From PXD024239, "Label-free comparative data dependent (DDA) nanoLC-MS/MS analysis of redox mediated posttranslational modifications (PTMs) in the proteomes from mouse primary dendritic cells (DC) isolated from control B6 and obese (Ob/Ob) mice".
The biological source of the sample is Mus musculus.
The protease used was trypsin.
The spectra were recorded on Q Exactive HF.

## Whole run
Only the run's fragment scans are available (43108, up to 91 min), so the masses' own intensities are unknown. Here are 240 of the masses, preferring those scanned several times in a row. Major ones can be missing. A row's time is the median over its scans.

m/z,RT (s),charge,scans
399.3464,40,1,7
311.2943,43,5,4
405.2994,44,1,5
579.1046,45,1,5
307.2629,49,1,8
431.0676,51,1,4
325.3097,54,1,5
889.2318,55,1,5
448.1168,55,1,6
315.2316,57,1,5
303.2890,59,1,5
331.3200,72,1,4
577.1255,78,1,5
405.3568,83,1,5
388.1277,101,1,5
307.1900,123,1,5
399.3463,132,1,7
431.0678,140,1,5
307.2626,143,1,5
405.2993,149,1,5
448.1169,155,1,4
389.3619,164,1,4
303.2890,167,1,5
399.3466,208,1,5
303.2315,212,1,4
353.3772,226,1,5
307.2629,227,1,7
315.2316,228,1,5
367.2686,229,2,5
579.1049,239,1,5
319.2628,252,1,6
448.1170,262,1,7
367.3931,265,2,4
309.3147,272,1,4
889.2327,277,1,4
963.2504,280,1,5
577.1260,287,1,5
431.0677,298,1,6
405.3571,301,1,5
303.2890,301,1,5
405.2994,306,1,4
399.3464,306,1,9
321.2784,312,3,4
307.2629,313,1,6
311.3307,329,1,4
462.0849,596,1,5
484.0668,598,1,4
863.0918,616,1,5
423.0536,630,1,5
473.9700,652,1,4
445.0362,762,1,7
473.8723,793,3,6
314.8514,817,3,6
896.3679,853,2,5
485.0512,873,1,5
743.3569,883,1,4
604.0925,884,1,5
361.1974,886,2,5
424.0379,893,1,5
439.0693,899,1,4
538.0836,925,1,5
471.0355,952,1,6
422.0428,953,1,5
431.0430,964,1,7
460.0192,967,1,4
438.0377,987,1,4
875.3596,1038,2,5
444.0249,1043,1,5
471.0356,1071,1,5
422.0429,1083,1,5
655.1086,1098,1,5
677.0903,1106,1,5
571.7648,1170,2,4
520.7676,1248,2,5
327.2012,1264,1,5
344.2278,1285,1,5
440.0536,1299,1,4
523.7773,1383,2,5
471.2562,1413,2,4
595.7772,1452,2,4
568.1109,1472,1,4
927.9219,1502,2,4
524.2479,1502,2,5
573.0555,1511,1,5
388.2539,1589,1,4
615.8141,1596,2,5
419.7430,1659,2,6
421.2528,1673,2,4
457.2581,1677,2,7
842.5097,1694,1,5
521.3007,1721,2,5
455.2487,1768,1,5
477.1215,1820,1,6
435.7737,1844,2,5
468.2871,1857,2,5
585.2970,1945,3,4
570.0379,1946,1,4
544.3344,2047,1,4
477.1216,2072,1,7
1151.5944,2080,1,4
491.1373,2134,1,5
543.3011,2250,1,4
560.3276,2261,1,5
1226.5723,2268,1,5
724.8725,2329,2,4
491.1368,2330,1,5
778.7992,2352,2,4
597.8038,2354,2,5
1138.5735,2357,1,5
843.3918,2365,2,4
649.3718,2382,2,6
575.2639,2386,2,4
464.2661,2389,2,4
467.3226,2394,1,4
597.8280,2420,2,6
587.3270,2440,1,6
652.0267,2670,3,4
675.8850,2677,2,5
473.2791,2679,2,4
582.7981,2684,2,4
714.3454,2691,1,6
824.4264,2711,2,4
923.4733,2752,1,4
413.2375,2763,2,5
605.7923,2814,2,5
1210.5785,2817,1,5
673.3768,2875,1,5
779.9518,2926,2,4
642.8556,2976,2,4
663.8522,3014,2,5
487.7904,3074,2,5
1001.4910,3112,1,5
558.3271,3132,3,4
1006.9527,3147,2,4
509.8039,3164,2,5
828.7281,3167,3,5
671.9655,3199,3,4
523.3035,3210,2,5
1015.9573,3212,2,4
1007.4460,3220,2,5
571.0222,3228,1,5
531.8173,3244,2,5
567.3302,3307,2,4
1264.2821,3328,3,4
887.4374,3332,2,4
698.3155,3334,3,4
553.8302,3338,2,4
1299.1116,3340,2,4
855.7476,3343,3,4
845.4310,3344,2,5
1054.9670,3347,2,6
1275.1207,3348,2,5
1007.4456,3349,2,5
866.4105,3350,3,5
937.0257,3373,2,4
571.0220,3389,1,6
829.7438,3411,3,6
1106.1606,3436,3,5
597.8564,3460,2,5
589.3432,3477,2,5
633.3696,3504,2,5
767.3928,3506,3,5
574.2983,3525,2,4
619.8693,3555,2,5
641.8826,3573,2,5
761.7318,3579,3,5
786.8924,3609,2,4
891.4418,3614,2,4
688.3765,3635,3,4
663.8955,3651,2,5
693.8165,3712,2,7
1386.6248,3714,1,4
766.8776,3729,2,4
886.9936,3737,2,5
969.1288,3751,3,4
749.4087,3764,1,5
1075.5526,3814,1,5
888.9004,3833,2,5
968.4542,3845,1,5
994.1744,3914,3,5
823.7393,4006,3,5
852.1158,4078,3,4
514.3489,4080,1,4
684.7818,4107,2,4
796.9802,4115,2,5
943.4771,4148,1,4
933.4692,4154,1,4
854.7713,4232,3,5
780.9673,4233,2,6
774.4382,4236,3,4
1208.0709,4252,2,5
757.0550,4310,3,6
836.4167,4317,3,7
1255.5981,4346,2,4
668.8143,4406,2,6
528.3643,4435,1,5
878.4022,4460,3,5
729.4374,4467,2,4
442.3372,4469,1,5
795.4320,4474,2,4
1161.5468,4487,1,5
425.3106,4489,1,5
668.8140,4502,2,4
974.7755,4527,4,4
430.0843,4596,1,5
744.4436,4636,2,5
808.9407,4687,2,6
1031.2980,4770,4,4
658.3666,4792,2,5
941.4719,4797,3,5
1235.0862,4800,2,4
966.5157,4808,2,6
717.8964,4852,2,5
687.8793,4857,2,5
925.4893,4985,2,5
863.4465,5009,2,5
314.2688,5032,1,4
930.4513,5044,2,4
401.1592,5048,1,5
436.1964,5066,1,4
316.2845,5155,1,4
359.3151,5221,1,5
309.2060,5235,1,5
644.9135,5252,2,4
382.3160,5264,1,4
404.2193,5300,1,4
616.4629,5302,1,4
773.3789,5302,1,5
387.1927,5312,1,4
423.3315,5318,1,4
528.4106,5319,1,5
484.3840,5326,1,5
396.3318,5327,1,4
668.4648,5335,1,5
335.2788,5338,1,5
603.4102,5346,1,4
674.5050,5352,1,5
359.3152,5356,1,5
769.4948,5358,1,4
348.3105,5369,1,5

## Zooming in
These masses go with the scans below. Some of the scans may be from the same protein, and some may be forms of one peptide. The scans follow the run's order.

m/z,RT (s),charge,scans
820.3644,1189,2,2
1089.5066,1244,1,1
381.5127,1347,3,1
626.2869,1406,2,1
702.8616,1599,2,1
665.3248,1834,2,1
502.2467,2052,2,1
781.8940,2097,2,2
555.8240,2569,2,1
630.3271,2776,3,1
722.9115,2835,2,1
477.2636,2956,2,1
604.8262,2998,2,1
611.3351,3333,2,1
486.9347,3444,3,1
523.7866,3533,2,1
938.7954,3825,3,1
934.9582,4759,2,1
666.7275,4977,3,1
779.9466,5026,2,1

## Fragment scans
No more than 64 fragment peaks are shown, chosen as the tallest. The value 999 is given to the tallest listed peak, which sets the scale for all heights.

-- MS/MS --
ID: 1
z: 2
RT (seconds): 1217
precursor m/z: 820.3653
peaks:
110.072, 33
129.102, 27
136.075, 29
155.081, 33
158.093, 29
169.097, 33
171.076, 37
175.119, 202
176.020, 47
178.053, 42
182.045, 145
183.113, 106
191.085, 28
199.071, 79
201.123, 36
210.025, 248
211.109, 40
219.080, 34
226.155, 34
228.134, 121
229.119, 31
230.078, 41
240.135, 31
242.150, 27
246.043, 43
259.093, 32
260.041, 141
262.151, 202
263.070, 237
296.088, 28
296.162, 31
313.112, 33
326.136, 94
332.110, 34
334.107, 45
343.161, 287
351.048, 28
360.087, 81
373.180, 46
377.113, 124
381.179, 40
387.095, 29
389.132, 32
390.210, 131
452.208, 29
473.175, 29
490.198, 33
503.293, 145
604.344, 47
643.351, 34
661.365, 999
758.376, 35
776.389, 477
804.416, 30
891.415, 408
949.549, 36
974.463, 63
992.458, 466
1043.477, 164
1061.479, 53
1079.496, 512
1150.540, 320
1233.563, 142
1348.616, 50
Peptide call: LNDM(ox)ASTDDGTLQSR
Estimated confidence: confident, 99%
From: Ran-binding protein 3 (Ranbp3, Q9CT10)
Assigned peaks: 158.093 y1-NH3, 175.119 y1, 191.085 internal M(ox)A-CO, 211.109 b2-NH3, 219.080 internal M(ox)A, 228.134 b2, 230.078 internal ND, 242.150 internal LQ, 262.151 y2, 263.070 internal DM(ox), 326.136 b3-NH3, 332.110 internal TDD, 334.107 internal DM(ox)A, 343.161 b3, 373.180 y3-NH3, 377.113 internal NDM(ox), 389.132 internal TDDG, 390.210 y3, 473.175 b4-NH3, 490.198 b4, 503.293 y4, 604.344 y5, 643.351 y6-H2O, 661.365 y6, 758.376 y7-H2O, 776.389 y7, 891.415 y8, 974.463 y9-H2O, 992.458 y9, 1061.479 y10-H2O, 1079.496 y10, 1150.540 y11, 1233.563 y12-CH4SO

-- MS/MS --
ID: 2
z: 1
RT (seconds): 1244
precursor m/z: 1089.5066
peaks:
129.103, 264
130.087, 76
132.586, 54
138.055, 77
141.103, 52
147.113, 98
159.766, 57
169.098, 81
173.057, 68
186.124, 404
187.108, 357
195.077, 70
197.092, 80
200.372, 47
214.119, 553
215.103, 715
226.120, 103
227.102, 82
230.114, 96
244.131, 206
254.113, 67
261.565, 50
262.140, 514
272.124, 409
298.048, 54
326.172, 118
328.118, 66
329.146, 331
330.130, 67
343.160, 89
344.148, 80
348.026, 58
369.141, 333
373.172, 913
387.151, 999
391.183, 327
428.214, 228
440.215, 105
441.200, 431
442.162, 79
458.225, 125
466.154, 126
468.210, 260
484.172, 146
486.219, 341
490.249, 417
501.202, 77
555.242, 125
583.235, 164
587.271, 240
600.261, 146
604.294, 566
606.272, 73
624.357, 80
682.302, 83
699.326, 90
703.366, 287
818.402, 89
Peptide call: GDVDVNVEDK
Estimated confidence: confident, 99%
From: 1-phosphatidylinositol 4,5-bisphosphate phosphodiesterase gamma-2 (Plcg2, Q8CIH5)
Assigned peaks: 129.103 y1-H2O, 147.113 y1, 173.057 b2, 186.124 internal VN-CO, 187.108 internal DV-CO, 214.119 internal VN, 215.103 internal DV, 244.131 a3, 262.140 y2, 272.124 b3, 329.146 internal DVN, 330.130 internal DVD, 343.160 internal NVE, 344.148 internal VED, 373.172 y3-H2O, 387.151 b4, 391.183 y3, 428.214 internal VDVN, 458.225 a5, 468.210 b5-H2O, 486.219 b5, 490.249 y4, 583.235 b6-NH3, 587.271 y5-NH3, 600.261 b6, 604.294 y5, 682.302 b7-NH3, 699.326 b7, 703.366 y6

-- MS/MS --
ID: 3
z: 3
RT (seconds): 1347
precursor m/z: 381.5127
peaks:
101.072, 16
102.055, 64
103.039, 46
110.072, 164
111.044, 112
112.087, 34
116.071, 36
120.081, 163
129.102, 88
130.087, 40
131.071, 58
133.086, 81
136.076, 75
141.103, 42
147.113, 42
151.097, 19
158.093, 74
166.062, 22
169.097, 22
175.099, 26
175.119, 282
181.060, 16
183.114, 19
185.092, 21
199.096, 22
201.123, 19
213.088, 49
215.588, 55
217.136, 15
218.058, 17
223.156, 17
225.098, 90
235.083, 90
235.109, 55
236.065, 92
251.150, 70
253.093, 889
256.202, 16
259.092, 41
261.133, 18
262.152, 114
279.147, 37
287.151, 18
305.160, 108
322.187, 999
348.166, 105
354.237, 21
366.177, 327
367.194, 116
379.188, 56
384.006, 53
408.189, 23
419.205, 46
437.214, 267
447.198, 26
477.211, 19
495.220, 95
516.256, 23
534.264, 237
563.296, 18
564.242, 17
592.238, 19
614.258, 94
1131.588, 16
Peptide call: DHLENPDFR
Estimated confidence: confident, 99%
From: 1-phosphatidylinositol 4,5-bisphosphate phosphodiesterase gamma-2 (Plcg2, Q8CIH5)
Assigned peaks: 102.055 immonium E, 110.072 immonium H, 112.087 immonium R-NH3, 120.081 immonium F, 158.093 y1-NH3, 175.119 y1, 185.092 internal PD-CO, 213.088 internal PD, 223.156 internal HL-CO, 225.098 a2, 235.083 b2-H2O, 251.150 internal HL, 253.093 b2, 305.160 y2-NH3, 322.187 y2, 348.166 b3-H2O, 366.177 b3, 419.205 y3-H2O, 437.214 y3, 477.211 b4-H2O, 495.220 b4, 516.256 y4-H2O, 534.264 y4, 592.238 b5-NH3

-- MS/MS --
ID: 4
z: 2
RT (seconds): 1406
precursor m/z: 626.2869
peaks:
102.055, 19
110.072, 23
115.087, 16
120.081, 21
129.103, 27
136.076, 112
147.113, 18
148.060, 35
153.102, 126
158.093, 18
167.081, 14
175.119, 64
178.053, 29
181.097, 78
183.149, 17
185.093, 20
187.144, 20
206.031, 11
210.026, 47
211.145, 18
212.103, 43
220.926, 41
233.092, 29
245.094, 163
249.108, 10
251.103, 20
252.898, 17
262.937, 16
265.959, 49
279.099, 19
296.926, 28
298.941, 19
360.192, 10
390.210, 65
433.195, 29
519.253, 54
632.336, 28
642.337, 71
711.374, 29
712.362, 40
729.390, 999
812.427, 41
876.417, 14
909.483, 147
Peptide call: YDPM(ox)PLESQR
Estimated confidence: confident, 99%
From: 1-phosphatidylinositol 4,5-bisphosphate phosphodiesterase gamma-2 (Plcg2, Q8CIH5)
Assigned peaks: 102.055 immonium E, 136.076 immonium Y, 158.093 y1-NH3, 175.119 y1, 183.149 internal PL-CO, 211.145 internal PL, 245.094 internal PM(ox), 251.103 a2, 279.099 b2, 390.210 y3, 519.253 y4, 632.336 y5, 711.374 y6-H2O, 712.362 y6-NH3, 729.390 y6, 812.427 y7-CH4SO, 909.483 y8-CH4SO

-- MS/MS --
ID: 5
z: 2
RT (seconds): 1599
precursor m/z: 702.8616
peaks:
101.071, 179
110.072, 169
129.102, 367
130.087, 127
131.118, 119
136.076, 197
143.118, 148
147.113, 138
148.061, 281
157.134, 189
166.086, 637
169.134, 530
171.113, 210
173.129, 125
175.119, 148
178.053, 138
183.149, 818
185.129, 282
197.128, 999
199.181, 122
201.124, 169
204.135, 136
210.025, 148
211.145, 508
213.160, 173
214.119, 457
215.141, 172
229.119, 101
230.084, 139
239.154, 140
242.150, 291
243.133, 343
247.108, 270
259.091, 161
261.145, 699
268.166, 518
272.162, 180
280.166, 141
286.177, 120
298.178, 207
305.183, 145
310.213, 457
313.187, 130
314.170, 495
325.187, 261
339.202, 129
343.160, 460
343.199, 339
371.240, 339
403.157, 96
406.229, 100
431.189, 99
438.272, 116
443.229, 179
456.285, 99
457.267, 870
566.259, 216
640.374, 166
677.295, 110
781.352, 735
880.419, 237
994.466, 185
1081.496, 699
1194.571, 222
Peptide call: IPLSNVSQC(cam)TTGK
Estimated confidence: confident, 99%
From: FACT complex subunit SSRP1 (Ssrp1, Q08943)
Assigned peaks: 101.071 immonium Q, 129.102 y1-H2O, 130.087 y1-NH3, 147.113 y1, 183.149 a2, 204.135 y2, 211.145 b2, 280.166 internal PLS-H2O, 298.178 internal PLS, 305.183 y3, 406.229 y4, 566.259 y5, 677.295 y6-NH3, 781.352 y7, 880.419 y8, 994.466 y9, 1081.496 y10, 1194.571 y11

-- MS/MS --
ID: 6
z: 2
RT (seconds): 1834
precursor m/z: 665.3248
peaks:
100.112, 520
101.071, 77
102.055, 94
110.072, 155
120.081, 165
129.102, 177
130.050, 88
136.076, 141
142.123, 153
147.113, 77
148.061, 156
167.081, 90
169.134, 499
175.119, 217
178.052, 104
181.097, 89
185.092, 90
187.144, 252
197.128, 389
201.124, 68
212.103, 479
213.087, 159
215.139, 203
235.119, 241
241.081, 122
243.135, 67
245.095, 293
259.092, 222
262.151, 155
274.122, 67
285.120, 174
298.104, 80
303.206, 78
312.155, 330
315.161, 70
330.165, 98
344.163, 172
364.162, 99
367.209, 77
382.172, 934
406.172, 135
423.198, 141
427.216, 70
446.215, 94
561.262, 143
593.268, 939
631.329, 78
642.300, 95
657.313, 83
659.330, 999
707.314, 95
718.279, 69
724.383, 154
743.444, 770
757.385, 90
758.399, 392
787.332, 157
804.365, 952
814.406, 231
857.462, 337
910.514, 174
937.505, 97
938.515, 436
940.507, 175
Peptide call: LTDPVPNPNPHE
Estimated confidence: confident, 99%
From: 1-phosphatidylinositol 4,5-bisphosphate phosphodiesterase gamma-2 (Plcg2, Q8CIH5)
Assigned peaks: 102.055 immonium E, 110.072 immonium H, 130.050 y1-H2O, 148.061 y1, 187.144 a2, 197.128 b2-H2O, 215.139 b2, 285.120 y2, 312.155 b3-H2O, 330.165 b3, 364.162 y3-H2O, 382.172 y3, 423.198 internal PNPN, 427.216 b4, 446.215 internal PNPH, 593.268 y5, 657.313 internal PNPNPH, 707.314 y6, 787.332 y7-NH3, 804.365 y7

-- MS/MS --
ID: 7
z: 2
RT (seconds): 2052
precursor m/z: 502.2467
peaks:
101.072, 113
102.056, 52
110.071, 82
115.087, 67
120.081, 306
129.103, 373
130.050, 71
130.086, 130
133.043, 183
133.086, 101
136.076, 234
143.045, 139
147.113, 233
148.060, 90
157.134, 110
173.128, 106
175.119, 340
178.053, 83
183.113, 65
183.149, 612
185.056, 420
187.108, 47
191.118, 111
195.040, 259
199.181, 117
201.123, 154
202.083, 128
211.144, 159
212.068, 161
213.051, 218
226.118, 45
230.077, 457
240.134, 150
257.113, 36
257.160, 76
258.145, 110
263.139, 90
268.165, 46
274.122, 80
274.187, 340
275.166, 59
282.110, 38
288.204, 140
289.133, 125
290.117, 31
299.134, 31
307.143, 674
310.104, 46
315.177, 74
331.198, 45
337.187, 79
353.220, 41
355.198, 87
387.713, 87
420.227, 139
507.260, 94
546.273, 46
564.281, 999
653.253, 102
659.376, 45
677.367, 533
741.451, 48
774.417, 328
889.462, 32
Peptide call: DNPLGSLC(cam)K
Estimated confidence: confident, 99%
From: 1-phosphatidylinositol 4,5-bisphosphate phosphodiesterase gamma-2 (Plcg2, Q8CIH5)
Assigned peaks: 129.103 y1-H2O, 130.086 y1-NH3, 133.043 immonium C(cam), 147.113 y1, 173.128 internal SL-CO, 183.113 internal SL-H2O, 183.149 internal PL-CO, 201.123 internal SL, 202.083 a2, 211.144 internal PL, 212.068 b2-H2O, 213.051 b2-NH3, 230.077 b2, 240.134 internal LGS-H2O, 258.145 internal LGS, 268.165 internal PLG, 274.122 internal LC(cam), 289.133 y2-H2O, 290.117 y2-NH3, 299.134 a3, 307.143 y2, 310.104 b3-NH3, 355.198 internal PLGS, 387.713 y7^2, 420.227 y3, 507.260 y4, 546.273 y5-H2O, 564.281 y5, 677.367 y6, 774.417 y7

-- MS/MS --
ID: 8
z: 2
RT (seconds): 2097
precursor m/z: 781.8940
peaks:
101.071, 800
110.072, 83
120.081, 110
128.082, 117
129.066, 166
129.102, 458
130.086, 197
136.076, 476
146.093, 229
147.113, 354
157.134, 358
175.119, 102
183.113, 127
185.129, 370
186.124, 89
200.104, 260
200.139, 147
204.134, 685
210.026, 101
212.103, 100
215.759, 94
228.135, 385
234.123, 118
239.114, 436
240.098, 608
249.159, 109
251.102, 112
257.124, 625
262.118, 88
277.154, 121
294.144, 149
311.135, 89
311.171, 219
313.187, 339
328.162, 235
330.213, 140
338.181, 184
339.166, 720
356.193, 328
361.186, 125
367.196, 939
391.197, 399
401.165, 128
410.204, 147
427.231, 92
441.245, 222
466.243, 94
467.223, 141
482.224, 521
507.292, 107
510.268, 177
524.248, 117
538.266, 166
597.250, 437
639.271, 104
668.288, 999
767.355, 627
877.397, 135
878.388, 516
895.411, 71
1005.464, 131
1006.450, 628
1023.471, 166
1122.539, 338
Peptide call: LAQQVQQVADDYGK
Estimated confidence: confident, 99%
From: Probable ATP-dependent RNA helicase DDX17 (Ddx17, Q501J6)
Assigned peaks: 101.071 immonium Q, 129.102 y1-H2O, 130.086 y1-NH3, 136.076 immonium Y, 147.113 y1, 157.134 a2, 185.129 b2, 186.124 y2-H2O, 200.104 internal AQ, 200.139 internal QV-CO, 204.134 y2, 228.135 internal QV, 257.124 internal QQ, 313.187 b3, 328.162 internal AQQ, 356.193 internal QQV, 367.196 y3, 401.165 internal VADD, 427.231 internal AQQV, 441.245 b4, 482.224 y4, 597.250 y5, 668.288 y6, 767.355 y7, 877.397 y8-H2O, 878.388 y8-NH3, 895.411 y8, 1005.464 y9-H2O, 1006.450 y9-NH3, 1023.471 y9, 1122.539 y10

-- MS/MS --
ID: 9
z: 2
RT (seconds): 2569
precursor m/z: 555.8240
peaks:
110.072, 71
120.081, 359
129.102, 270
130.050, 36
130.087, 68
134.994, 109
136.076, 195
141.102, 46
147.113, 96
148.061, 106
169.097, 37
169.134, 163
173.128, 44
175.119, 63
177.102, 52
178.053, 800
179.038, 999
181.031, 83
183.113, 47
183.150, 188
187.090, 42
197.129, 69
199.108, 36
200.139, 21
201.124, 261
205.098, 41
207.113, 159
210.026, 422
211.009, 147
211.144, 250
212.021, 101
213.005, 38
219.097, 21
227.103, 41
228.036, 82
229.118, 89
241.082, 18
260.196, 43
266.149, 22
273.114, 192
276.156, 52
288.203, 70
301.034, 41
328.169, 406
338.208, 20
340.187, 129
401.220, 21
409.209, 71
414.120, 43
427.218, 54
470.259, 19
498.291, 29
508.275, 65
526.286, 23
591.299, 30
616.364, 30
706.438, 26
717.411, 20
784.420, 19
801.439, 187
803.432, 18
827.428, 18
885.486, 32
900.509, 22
Peptide call: LPVPLESVKE
Estimated confidence: leaning, 65%
From: E3 SUMO-protein ligase RanBP2 (Ranbp2, Q9ERU9), if the peptide is right
Assigned peaks: 130.050 y1-H2O, 148.061 y1, 183.150 a2, 211.144 b2, 276.156 y2, 401.220 y7^2, 591.299 y5, 784.420 y7-NH3, 801.439 y7, 900.509 y8

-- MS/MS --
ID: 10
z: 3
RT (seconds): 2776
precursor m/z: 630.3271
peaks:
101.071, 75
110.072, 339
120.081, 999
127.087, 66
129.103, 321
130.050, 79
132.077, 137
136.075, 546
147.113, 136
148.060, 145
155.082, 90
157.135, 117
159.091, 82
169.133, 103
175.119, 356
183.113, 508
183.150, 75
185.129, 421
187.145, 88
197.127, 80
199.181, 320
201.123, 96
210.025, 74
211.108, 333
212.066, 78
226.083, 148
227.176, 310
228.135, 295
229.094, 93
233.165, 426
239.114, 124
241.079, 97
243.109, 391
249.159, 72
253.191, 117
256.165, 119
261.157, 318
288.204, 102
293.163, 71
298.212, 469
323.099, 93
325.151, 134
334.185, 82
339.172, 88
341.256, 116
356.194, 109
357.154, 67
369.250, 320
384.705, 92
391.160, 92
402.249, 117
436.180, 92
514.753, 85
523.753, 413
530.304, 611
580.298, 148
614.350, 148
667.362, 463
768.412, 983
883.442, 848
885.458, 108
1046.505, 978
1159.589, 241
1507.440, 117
Peptide call: LNNQLFLYDTHQNLR
Estimated confidence: confident, 99%
From: 1-phosphatidylinositol 4,5-bisphosphate phosphodiesterase gamma-2 (Plcg2, Q8CIH5)
Assigned peaks: 101.071 immonium Q, 110.072 immonium H, 120.081 immonium F, 136.075 immonium Y, 175.119 y1, 211.108 b2-NH3, 228.135 b2, 229.094 internal NN, 239.114 internal TH, 243.109 internal NQ, 288.204 y2, 325.151 b3-NH3, 334.185 y5^2, 356.194 internal NQL, 357.154 internal NNQ, 384.705 y6^2, 402.249 y3, 514.753 y8-H2O^2, 523.753 y8^2, 530.304 y4, 580.298 y9^2, 667.362 y5, 768.412 y6, 883.442 y7, 1046.505 y8, 1159.589 y9

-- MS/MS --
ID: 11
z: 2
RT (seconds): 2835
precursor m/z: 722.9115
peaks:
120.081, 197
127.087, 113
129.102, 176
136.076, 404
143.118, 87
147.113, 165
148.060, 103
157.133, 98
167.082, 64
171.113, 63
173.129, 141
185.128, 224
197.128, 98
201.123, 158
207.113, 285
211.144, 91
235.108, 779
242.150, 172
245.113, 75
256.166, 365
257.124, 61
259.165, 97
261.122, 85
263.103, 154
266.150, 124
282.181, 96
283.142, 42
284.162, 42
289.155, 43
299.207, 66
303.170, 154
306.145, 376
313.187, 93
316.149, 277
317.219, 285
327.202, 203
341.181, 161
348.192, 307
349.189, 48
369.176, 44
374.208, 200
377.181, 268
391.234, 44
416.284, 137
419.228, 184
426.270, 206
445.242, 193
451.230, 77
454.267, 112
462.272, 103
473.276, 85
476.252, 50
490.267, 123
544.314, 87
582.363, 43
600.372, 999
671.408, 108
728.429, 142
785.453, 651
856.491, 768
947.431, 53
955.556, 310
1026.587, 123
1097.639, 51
Peptide call: YALAAVAGGAPSVGIK
Estimated confidence: confident, 99%
From: Proteasome subunit alpha type-2 (Psma2, P49722)
Assigned peaks: 129.102 y1-H2O, 136.076 immonium Y, 143.118 internal AV-CO, 147.113 y1, 157.133 internal AL-CO, 171.113 internal AV, 185.128 internal AL, 207.113 a2, 235.108 b2, 242.150 internal AAV, 256.166 internal ALA, 257.124 internal AGGA, 266.150 internal PSV-H2O, 283.142 internal GGAP, 284.162 internal PSV, 299.207 y3-H2O, 313.187 internal AAVA, 317.219 y3, 327.202 internal ALAA, 341.181 internal PSVG, 348.192 b3, 391.234 a4, 416.284 y4, 419.228 b4, 454.267 internal PSVGI, 462.272 a5, 490.267 b5, 582.363 y6-H2O, 600.372 y6, 671.408 y7, 728.429 y8, 785.453 y9, 856.491 y10, 955.556 y11, 1026.587 y12, 1097.639 y13

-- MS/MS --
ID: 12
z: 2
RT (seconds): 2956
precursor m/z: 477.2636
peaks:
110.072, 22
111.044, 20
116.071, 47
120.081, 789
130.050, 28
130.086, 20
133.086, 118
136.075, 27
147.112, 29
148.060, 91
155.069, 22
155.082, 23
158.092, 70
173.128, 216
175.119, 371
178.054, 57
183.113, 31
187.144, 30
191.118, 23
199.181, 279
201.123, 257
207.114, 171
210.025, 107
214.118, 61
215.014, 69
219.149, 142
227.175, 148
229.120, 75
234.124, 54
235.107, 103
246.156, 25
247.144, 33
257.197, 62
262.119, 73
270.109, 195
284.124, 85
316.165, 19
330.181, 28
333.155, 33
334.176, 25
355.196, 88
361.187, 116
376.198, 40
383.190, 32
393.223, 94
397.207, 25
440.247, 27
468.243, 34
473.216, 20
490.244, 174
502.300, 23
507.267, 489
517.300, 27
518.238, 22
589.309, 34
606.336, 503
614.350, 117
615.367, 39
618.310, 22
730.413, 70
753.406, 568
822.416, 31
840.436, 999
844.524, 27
Peptide call: ISFVNFAR
Estimated confidence: confident, 99%
From: FACT complex subunit SSRP1 (Ssrp1, Q08943)
Assigned peaks: 120.081 immonium F, 158.092 y1-NH3, 173.128 a2, 175.119 y1, 183.113 b2-H2O, 201.123 b2, 207.114 internal SF-CO, 214.118 internal VN, 219.149 internal FV-CO, 234.124 internal NF-CO, 235.107 internal SF, 246.156 y2, 247.144 internal FV, 262.119 internal NF, 316.165 internal SFV-H2O, 330.181 b3-H2O, 333.155 internal NFA, 334.176 internal SFV, 361.187 internal FVN, 376.198 y3-NH3, 393.223 y3, 490.244 y4-NH3, 507.267 y4, 589.309 y5-NH3, 606.336 y5, 753.406 y6, 840.436 y7

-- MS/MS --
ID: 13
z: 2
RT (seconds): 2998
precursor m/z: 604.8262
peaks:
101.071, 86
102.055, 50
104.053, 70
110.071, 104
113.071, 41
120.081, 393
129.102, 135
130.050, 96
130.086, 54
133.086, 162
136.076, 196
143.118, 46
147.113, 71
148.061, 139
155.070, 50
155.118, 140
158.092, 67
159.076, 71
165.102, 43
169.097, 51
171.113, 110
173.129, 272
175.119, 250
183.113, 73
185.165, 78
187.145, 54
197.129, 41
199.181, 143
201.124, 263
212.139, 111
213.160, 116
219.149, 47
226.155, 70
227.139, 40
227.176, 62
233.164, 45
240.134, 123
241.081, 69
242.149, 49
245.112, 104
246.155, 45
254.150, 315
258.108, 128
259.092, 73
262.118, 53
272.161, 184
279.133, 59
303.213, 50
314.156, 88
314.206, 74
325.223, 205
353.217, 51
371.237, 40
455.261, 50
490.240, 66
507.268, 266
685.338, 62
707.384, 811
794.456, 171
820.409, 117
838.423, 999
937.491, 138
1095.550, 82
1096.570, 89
Peptide call: LGTVMTVFNAR
Estimated confidence: confident, 99%
From: 1-phosphatidylinositol 4,5-bisphosphate phosphodiesterase gamma-2 (Plcg2, Q8CIH5)
Assigned peaks: 104.053 immonium M, 120.081 immonium F, 143.118 a2, 158.092 y1-NH3, 159.076 internal GT, 171.113 b2, 173.129 internal TV-CO, 175.119 y1, 183.113 internal TV-H2O, 201.124 internal TV, 246.155 y2, 254.150 b3-H2O, 262.118 internal FN, 272.161 b3, 353.217 b4-H2O, 490.240 y4-NH3, 507.268 y4, 707.384 y6, 820.409 y7-H2O, 838.423 y7, 937.491 y8

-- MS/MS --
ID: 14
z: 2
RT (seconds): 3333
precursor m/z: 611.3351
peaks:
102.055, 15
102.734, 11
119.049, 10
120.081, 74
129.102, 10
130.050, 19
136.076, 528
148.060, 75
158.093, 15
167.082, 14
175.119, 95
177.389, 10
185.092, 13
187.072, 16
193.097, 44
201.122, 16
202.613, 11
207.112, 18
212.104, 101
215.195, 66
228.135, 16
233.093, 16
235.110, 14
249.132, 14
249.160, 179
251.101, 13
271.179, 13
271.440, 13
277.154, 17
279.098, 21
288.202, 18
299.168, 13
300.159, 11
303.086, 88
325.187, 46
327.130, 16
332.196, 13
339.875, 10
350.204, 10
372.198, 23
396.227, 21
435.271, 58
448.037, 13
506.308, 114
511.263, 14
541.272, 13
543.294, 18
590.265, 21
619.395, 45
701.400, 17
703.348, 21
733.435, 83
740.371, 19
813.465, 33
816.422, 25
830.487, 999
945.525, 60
Peptide call: IYDPNLAFLR
Estimated confidence: confident, 99%
From: 1-phosphatidylinositol 4,5-bisphosphate phosphodiesterase gamma-2 (Plcg2, Q8CIH5)
Assigned peaks: 120.081 immonium F, 136.076 immonium Y, 158.093 y1-NH3, 175.119 y1, 212.104 internal PN, 228.135 internal NL, 249.160 a2, 251.101 internal YD-CO, 271.179 y2-NH3, 277.154 b2, 279.098 internal YD, 288.202 y2, 325.187 internal PNL, 327.130 internal DPN, 332.196 internal LAF, 396.227 internal PNLA, 435.271 y3, 506.308 y4, 543.294 internal PNLAF, 619.395 y5, 733.435 y6, 813.465 y7-NH3, 830.487 y7, 945.525 y8

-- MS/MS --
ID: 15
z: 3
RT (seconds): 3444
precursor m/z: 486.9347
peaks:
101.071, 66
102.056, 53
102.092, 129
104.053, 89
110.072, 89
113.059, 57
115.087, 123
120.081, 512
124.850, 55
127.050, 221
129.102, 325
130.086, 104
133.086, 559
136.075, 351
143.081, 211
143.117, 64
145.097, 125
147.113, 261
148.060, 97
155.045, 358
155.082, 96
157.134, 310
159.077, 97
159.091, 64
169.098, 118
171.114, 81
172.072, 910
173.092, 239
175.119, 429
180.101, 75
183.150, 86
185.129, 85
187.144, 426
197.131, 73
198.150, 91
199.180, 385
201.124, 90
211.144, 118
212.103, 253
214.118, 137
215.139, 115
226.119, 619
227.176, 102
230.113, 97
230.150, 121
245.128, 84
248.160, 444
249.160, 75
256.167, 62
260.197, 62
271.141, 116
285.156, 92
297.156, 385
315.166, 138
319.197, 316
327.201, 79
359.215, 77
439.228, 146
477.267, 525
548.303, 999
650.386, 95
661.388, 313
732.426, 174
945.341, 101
Peptide call: GNVATAAAAALASAATK
Estimated confidence: confident, 99%
From: SWI/SNF complex subunit SMARCC1 (Smarcc1, P97496)
Assigned peaks: 129.102 y1-H2O, 130.086 y1-NH3, 147.113 y1, 155.045 b2-NH3, 172.072 b2, 212.103 internal ASA-H2O, 214.118 internal AAA, 230.113 internal ASA, 230.150 y2-H2O, 248.160 y2, 256.167 internal AAL, 271.141 b3, 285.156 internal NVA, 315.166 internal ATAA, 319.197 y3, 327.201 internal AAAL, 477.267 y5, 548.303 y6, 661.388 y7, 732.426 y8

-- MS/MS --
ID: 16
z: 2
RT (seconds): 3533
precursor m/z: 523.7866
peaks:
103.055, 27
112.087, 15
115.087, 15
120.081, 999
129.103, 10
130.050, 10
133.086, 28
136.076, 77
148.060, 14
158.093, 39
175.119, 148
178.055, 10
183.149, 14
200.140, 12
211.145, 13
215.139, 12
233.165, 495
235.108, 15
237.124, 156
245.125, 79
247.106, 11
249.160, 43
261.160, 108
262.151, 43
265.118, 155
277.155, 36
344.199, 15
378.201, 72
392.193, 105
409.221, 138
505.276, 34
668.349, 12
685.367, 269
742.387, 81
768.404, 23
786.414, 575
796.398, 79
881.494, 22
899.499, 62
Peptide call: FLTYLFSR
Estimated confidence: confident, 99%
From: 1-phosphatidylinositol 4,5-bisphosphate phosphodiesterase gamma-2 (Plcg2, Q8CIH5)
Assigned peaks: 112.087 immonium R-NH3, 120.081 immonium F, 136.076 immonium Y, 158.093 y1-NH3, 175.119 y1, 215.139 internal LT, 233.165 a2, 235.108 internal FS, 237.124 internal TY-CO, 245.125 y2-NH3, 247.106 internal TY-H2O, 249.160 internal YL-CO, 261.160 b2, 262.151 y2, 265.118 internal TY, 277.155 internal YL, 344.199 b3-H2O, 378.201 internal LTY, 392.193 y3-NH3, 409.221 y3, 505.276 y4-NH3, 685.367 y5, 768.404 y6-H2O, 786.414 y6, 881.494 y7-H2O, 899.499 y7

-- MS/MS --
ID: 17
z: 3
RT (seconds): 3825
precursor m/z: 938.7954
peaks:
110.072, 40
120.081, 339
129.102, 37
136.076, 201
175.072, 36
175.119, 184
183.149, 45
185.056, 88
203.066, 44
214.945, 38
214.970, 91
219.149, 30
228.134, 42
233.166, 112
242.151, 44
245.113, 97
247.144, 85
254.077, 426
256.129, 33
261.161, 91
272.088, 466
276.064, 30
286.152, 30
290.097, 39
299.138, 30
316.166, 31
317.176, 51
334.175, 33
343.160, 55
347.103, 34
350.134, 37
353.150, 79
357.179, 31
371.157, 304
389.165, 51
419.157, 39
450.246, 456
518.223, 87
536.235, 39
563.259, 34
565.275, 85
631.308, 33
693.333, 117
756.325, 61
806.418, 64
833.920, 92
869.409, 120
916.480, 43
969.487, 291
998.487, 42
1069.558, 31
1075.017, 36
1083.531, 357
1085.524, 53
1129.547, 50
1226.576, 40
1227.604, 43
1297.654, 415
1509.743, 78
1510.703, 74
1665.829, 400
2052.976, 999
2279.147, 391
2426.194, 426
Peptide call: DSSVFILGNTDRPDASAVYLQDFQR
Estimated confidence: confident, 99%
From: 1-phosphatidylinositol 4,5-bisphosphate phosphodiesterase gamma-2 (Plcg2, Q8CIH5)
Assigned peaks: 120.081 immonium F, 136.076 immonium Y, 175.072 a2, 175.119 y1, 185.056 b2-H2O, 203.066 b2, 219.149 internal VF-CO, 233.166 internal FI-CO, 242.151 internal LQ, 247.144 internal VF, 261.161 internal FI, 272.088 b3-H2O, 286.152 y2-NH3, 290.097 b3, 316.166 internal SVF-H2O, 334.175 internal SVF, 357.179 internal LQD, 371.157 b4-H2O, 389.165 b4, 450.246 y3, 518.223 b5-H2O, 536.235 b5, 565.275 y4, 631.308 b6-H2O, 693.333 y5, 806.418 y6, 969.487 y7, 998.487 y17^2, 1075.017 y19-NH3^2, 1083.531 y19^2, 1297.654 y11, 1509.743 y13, 1665.829 y14, 2052.976 y18, 2279.147 y20, 2426.194 y21

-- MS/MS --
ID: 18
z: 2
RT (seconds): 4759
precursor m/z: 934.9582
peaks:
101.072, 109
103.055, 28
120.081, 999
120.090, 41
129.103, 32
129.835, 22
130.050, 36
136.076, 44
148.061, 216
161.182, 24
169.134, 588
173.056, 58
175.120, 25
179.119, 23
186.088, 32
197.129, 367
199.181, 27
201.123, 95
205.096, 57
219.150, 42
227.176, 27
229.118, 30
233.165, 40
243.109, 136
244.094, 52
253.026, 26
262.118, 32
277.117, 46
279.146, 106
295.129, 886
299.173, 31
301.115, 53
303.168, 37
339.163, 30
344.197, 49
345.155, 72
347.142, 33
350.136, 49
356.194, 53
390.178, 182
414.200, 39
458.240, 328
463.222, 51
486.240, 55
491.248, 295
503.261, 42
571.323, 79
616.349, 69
Peptide call: FGGQLLSFDIGDQPVFE
Estimated confidence: confident, 99%
From: FACT complex subunit SSRP1 (Ssrp1, Q08943)
Assigned peaks: 101.072 immonium Q, 120.081 immonium F, 130.050 y1-H2O, 148.061 y1, 169.134 internal PV-CO, 173.056 internal GD, 186.088 internal GQ, 197.129 internal PV, 199.181 internal LL-CO, 201.123 internal LS, 205.096 b2, 227.176 internal LL, 229.118 internal DI, 243.109 internal GGQ, 244.094 internal DQ, 262.118 b3, 277.117 y2-H2O, 295.129 y2, 299.173 internal GQL, 301.115 internal GDQ, 344.197 internal PVF, 350.136 internal SFD, 356.194 internal GGQL, 390.178 b4, 414.200 internal IGDQ, 486.240 b5-NH3, 491.248 y4, 503.261 b5, 616.349 b6

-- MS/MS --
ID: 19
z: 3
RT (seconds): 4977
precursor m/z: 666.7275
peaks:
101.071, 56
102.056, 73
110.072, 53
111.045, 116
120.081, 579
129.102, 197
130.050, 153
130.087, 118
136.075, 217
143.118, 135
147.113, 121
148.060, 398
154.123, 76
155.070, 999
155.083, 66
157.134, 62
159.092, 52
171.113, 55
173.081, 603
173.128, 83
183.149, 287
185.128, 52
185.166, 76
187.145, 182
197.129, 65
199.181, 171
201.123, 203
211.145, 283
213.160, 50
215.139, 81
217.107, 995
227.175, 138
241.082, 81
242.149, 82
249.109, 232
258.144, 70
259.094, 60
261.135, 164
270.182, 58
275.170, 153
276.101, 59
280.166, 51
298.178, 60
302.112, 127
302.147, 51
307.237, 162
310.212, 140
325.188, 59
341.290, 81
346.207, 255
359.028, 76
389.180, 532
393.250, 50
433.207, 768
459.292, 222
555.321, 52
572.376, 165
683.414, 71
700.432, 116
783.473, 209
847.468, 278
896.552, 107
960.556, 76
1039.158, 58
Peptide call: LGISPIVTSGLIM(ox)QLLAGAK
Estimated confidence: fairly confident, 90%
From: Protein transport protein Sec61 subunit alpha isoform 1 (Sec61a1, P61620) (or a close relative)
Assigned peaks: 101.071 immonium Q, 129.102 y1-H2O, 130.087 y1-NH3, 143.118 a2, 147.113 y1, 171.113 b2, 201.123 y2-NH3, 258.144 y3-NH3, 275.170 y3, 346.207 y4, 459.292 y5, 572.376 y6, 683.414 y7-NH3, 700.432 y7, 783.473 y8-CH4SO, 847.468 y8, 896.552 y9-CH4SO, 960.556 y9

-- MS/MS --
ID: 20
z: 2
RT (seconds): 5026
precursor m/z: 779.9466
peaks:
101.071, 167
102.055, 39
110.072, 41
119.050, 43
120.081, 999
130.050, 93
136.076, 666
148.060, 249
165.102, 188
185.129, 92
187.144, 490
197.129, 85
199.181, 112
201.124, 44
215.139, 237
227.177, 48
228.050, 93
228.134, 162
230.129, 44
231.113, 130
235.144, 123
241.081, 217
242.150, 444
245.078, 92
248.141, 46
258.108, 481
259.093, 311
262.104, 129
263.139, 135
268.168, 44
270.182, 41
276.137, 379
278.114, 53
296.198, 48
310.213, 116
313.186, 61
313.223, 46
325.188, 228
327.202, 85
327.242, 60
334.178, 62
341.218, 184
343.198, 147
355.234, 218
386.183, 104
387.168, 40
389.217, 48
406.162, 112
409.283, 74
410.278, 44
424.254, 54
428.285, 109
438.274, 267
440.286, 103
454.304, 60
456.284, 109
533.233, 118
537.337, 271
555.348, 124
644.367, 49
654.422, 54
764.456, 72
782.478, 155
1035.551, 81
Peptide call: TLAGLVVQLLQFQE
Estimated confidence: confident, 99%
From: SWI/SNF complex subunit SMARCC1 (Smarcc1, P97496)
Assigned peaks: 101.071 immonium Q, 102.055 immonium E, 120.081 immonium F, 130.050 y1-H2O, 148.060 y1, 185.129 internal LA, 187.144 a2, 197.129 b2-H2O, 199.181 internal LL-CO, 215.139 b2, 227.177 internal LL, 228.134 internal VQ, 242.150 internal QL, 248.141 internal QF-CO, 258.108 y2-H2O, 259.093 y2-NH3, 268.168 b3-H2O, 270.182 internal GLV, 276.137 internal QF, 325.188 b4-H2O, 327.202 internal VVQ, 341.218 internal VQL, 343.198 b4, 355.234 internal QLL, 389.217 internal LQF, 406.162 y3-NH3, 428.285 a5, 438.274 b5-H2O, 440.286 internal LVVQ, 454.304 internal VQLL, 456.284 b5, 533.233 y4-H2O, 537.337 b6-H2O, 555.348 b6, 654.422 b7, 782.478 b8

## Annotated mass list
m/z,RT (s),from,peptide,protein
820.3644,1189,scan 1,LNDM(ox)ASTDDGTLQSR,Ranbp3
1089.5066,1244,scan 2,GDVDVNVEDK,Plcg2
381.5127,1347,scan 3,DHLENPDFR,Plcg2
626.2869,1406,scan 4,YDPM(ox)PLESQR,Plcg2
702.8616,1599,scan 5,IPLSNVSQC(cam)TTGK,Ssrp1
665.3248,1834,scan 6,LTDPVPNPNPHE,Plcg2
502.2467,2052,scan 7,DNPLGSLC(cam)K,Plcg2
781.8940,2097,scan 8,LAQQVQQVADDYGK,Ddx17
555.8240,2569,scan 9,LPVPLESVKE (uncertain),"Ranbp2, if the peptide is right"
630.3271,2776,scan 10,LNNQLFLYDTHQNLR,Plcg2
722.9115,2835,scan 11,YALAAVAGGAPSVGIK,Psma2
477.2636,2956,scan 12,ISFVNFAR,Ssrp1
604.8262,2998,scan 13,LGTVMTVFNAR,Plcg2
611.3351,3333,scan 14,IYDPNLAFLR,Plcg2
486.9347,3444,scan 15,GNVATAAAAALASAATK,Smarcc1
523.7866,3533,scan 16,FLTYLFSR,Plcg2
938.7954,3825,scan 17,DSSVFILGNTDRPDASAVYLQDFQR,Plcg2
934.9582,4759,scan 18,FGGQLLSFDIGDQPVFE,Ssrp1
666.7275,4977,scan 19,LGISPIVTSGLIM(ox)QLLAGAK,Sec61a1 (or a close relative)
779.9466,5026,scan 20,TLAGLVVQLLQFQE,Smarcc1

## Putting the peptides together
- Scans 2, 3, 4, 6, 7, 10, 13, 14, 16 and 17: 10 peptides of 1-phosphatidylinositol 4,5-bisphosphate phosphodiesterase gamma-2 (Plcg2, Q8CIH5). These scans cover residues 24-34, 224-248, 290-297, 462-471, 631-642, 842-850, 945-953, 1048-1057, 1124-1133 and 1210-1224 of its 1265 residues.
- Scans 5, 12 and 18: 3 peptides of FACT complex subunit SSRP1 (Ssrp1, Q08943). These scans cover residues 114-143 and 374-381 of its 708 residues.
- Scans 15 and 20: 2 peptides of SWI/SNF complex subunit SMARCC1 (Smarcc1, P97496). These scans cover residues 75-88 and 863-879 of its 1104 residues.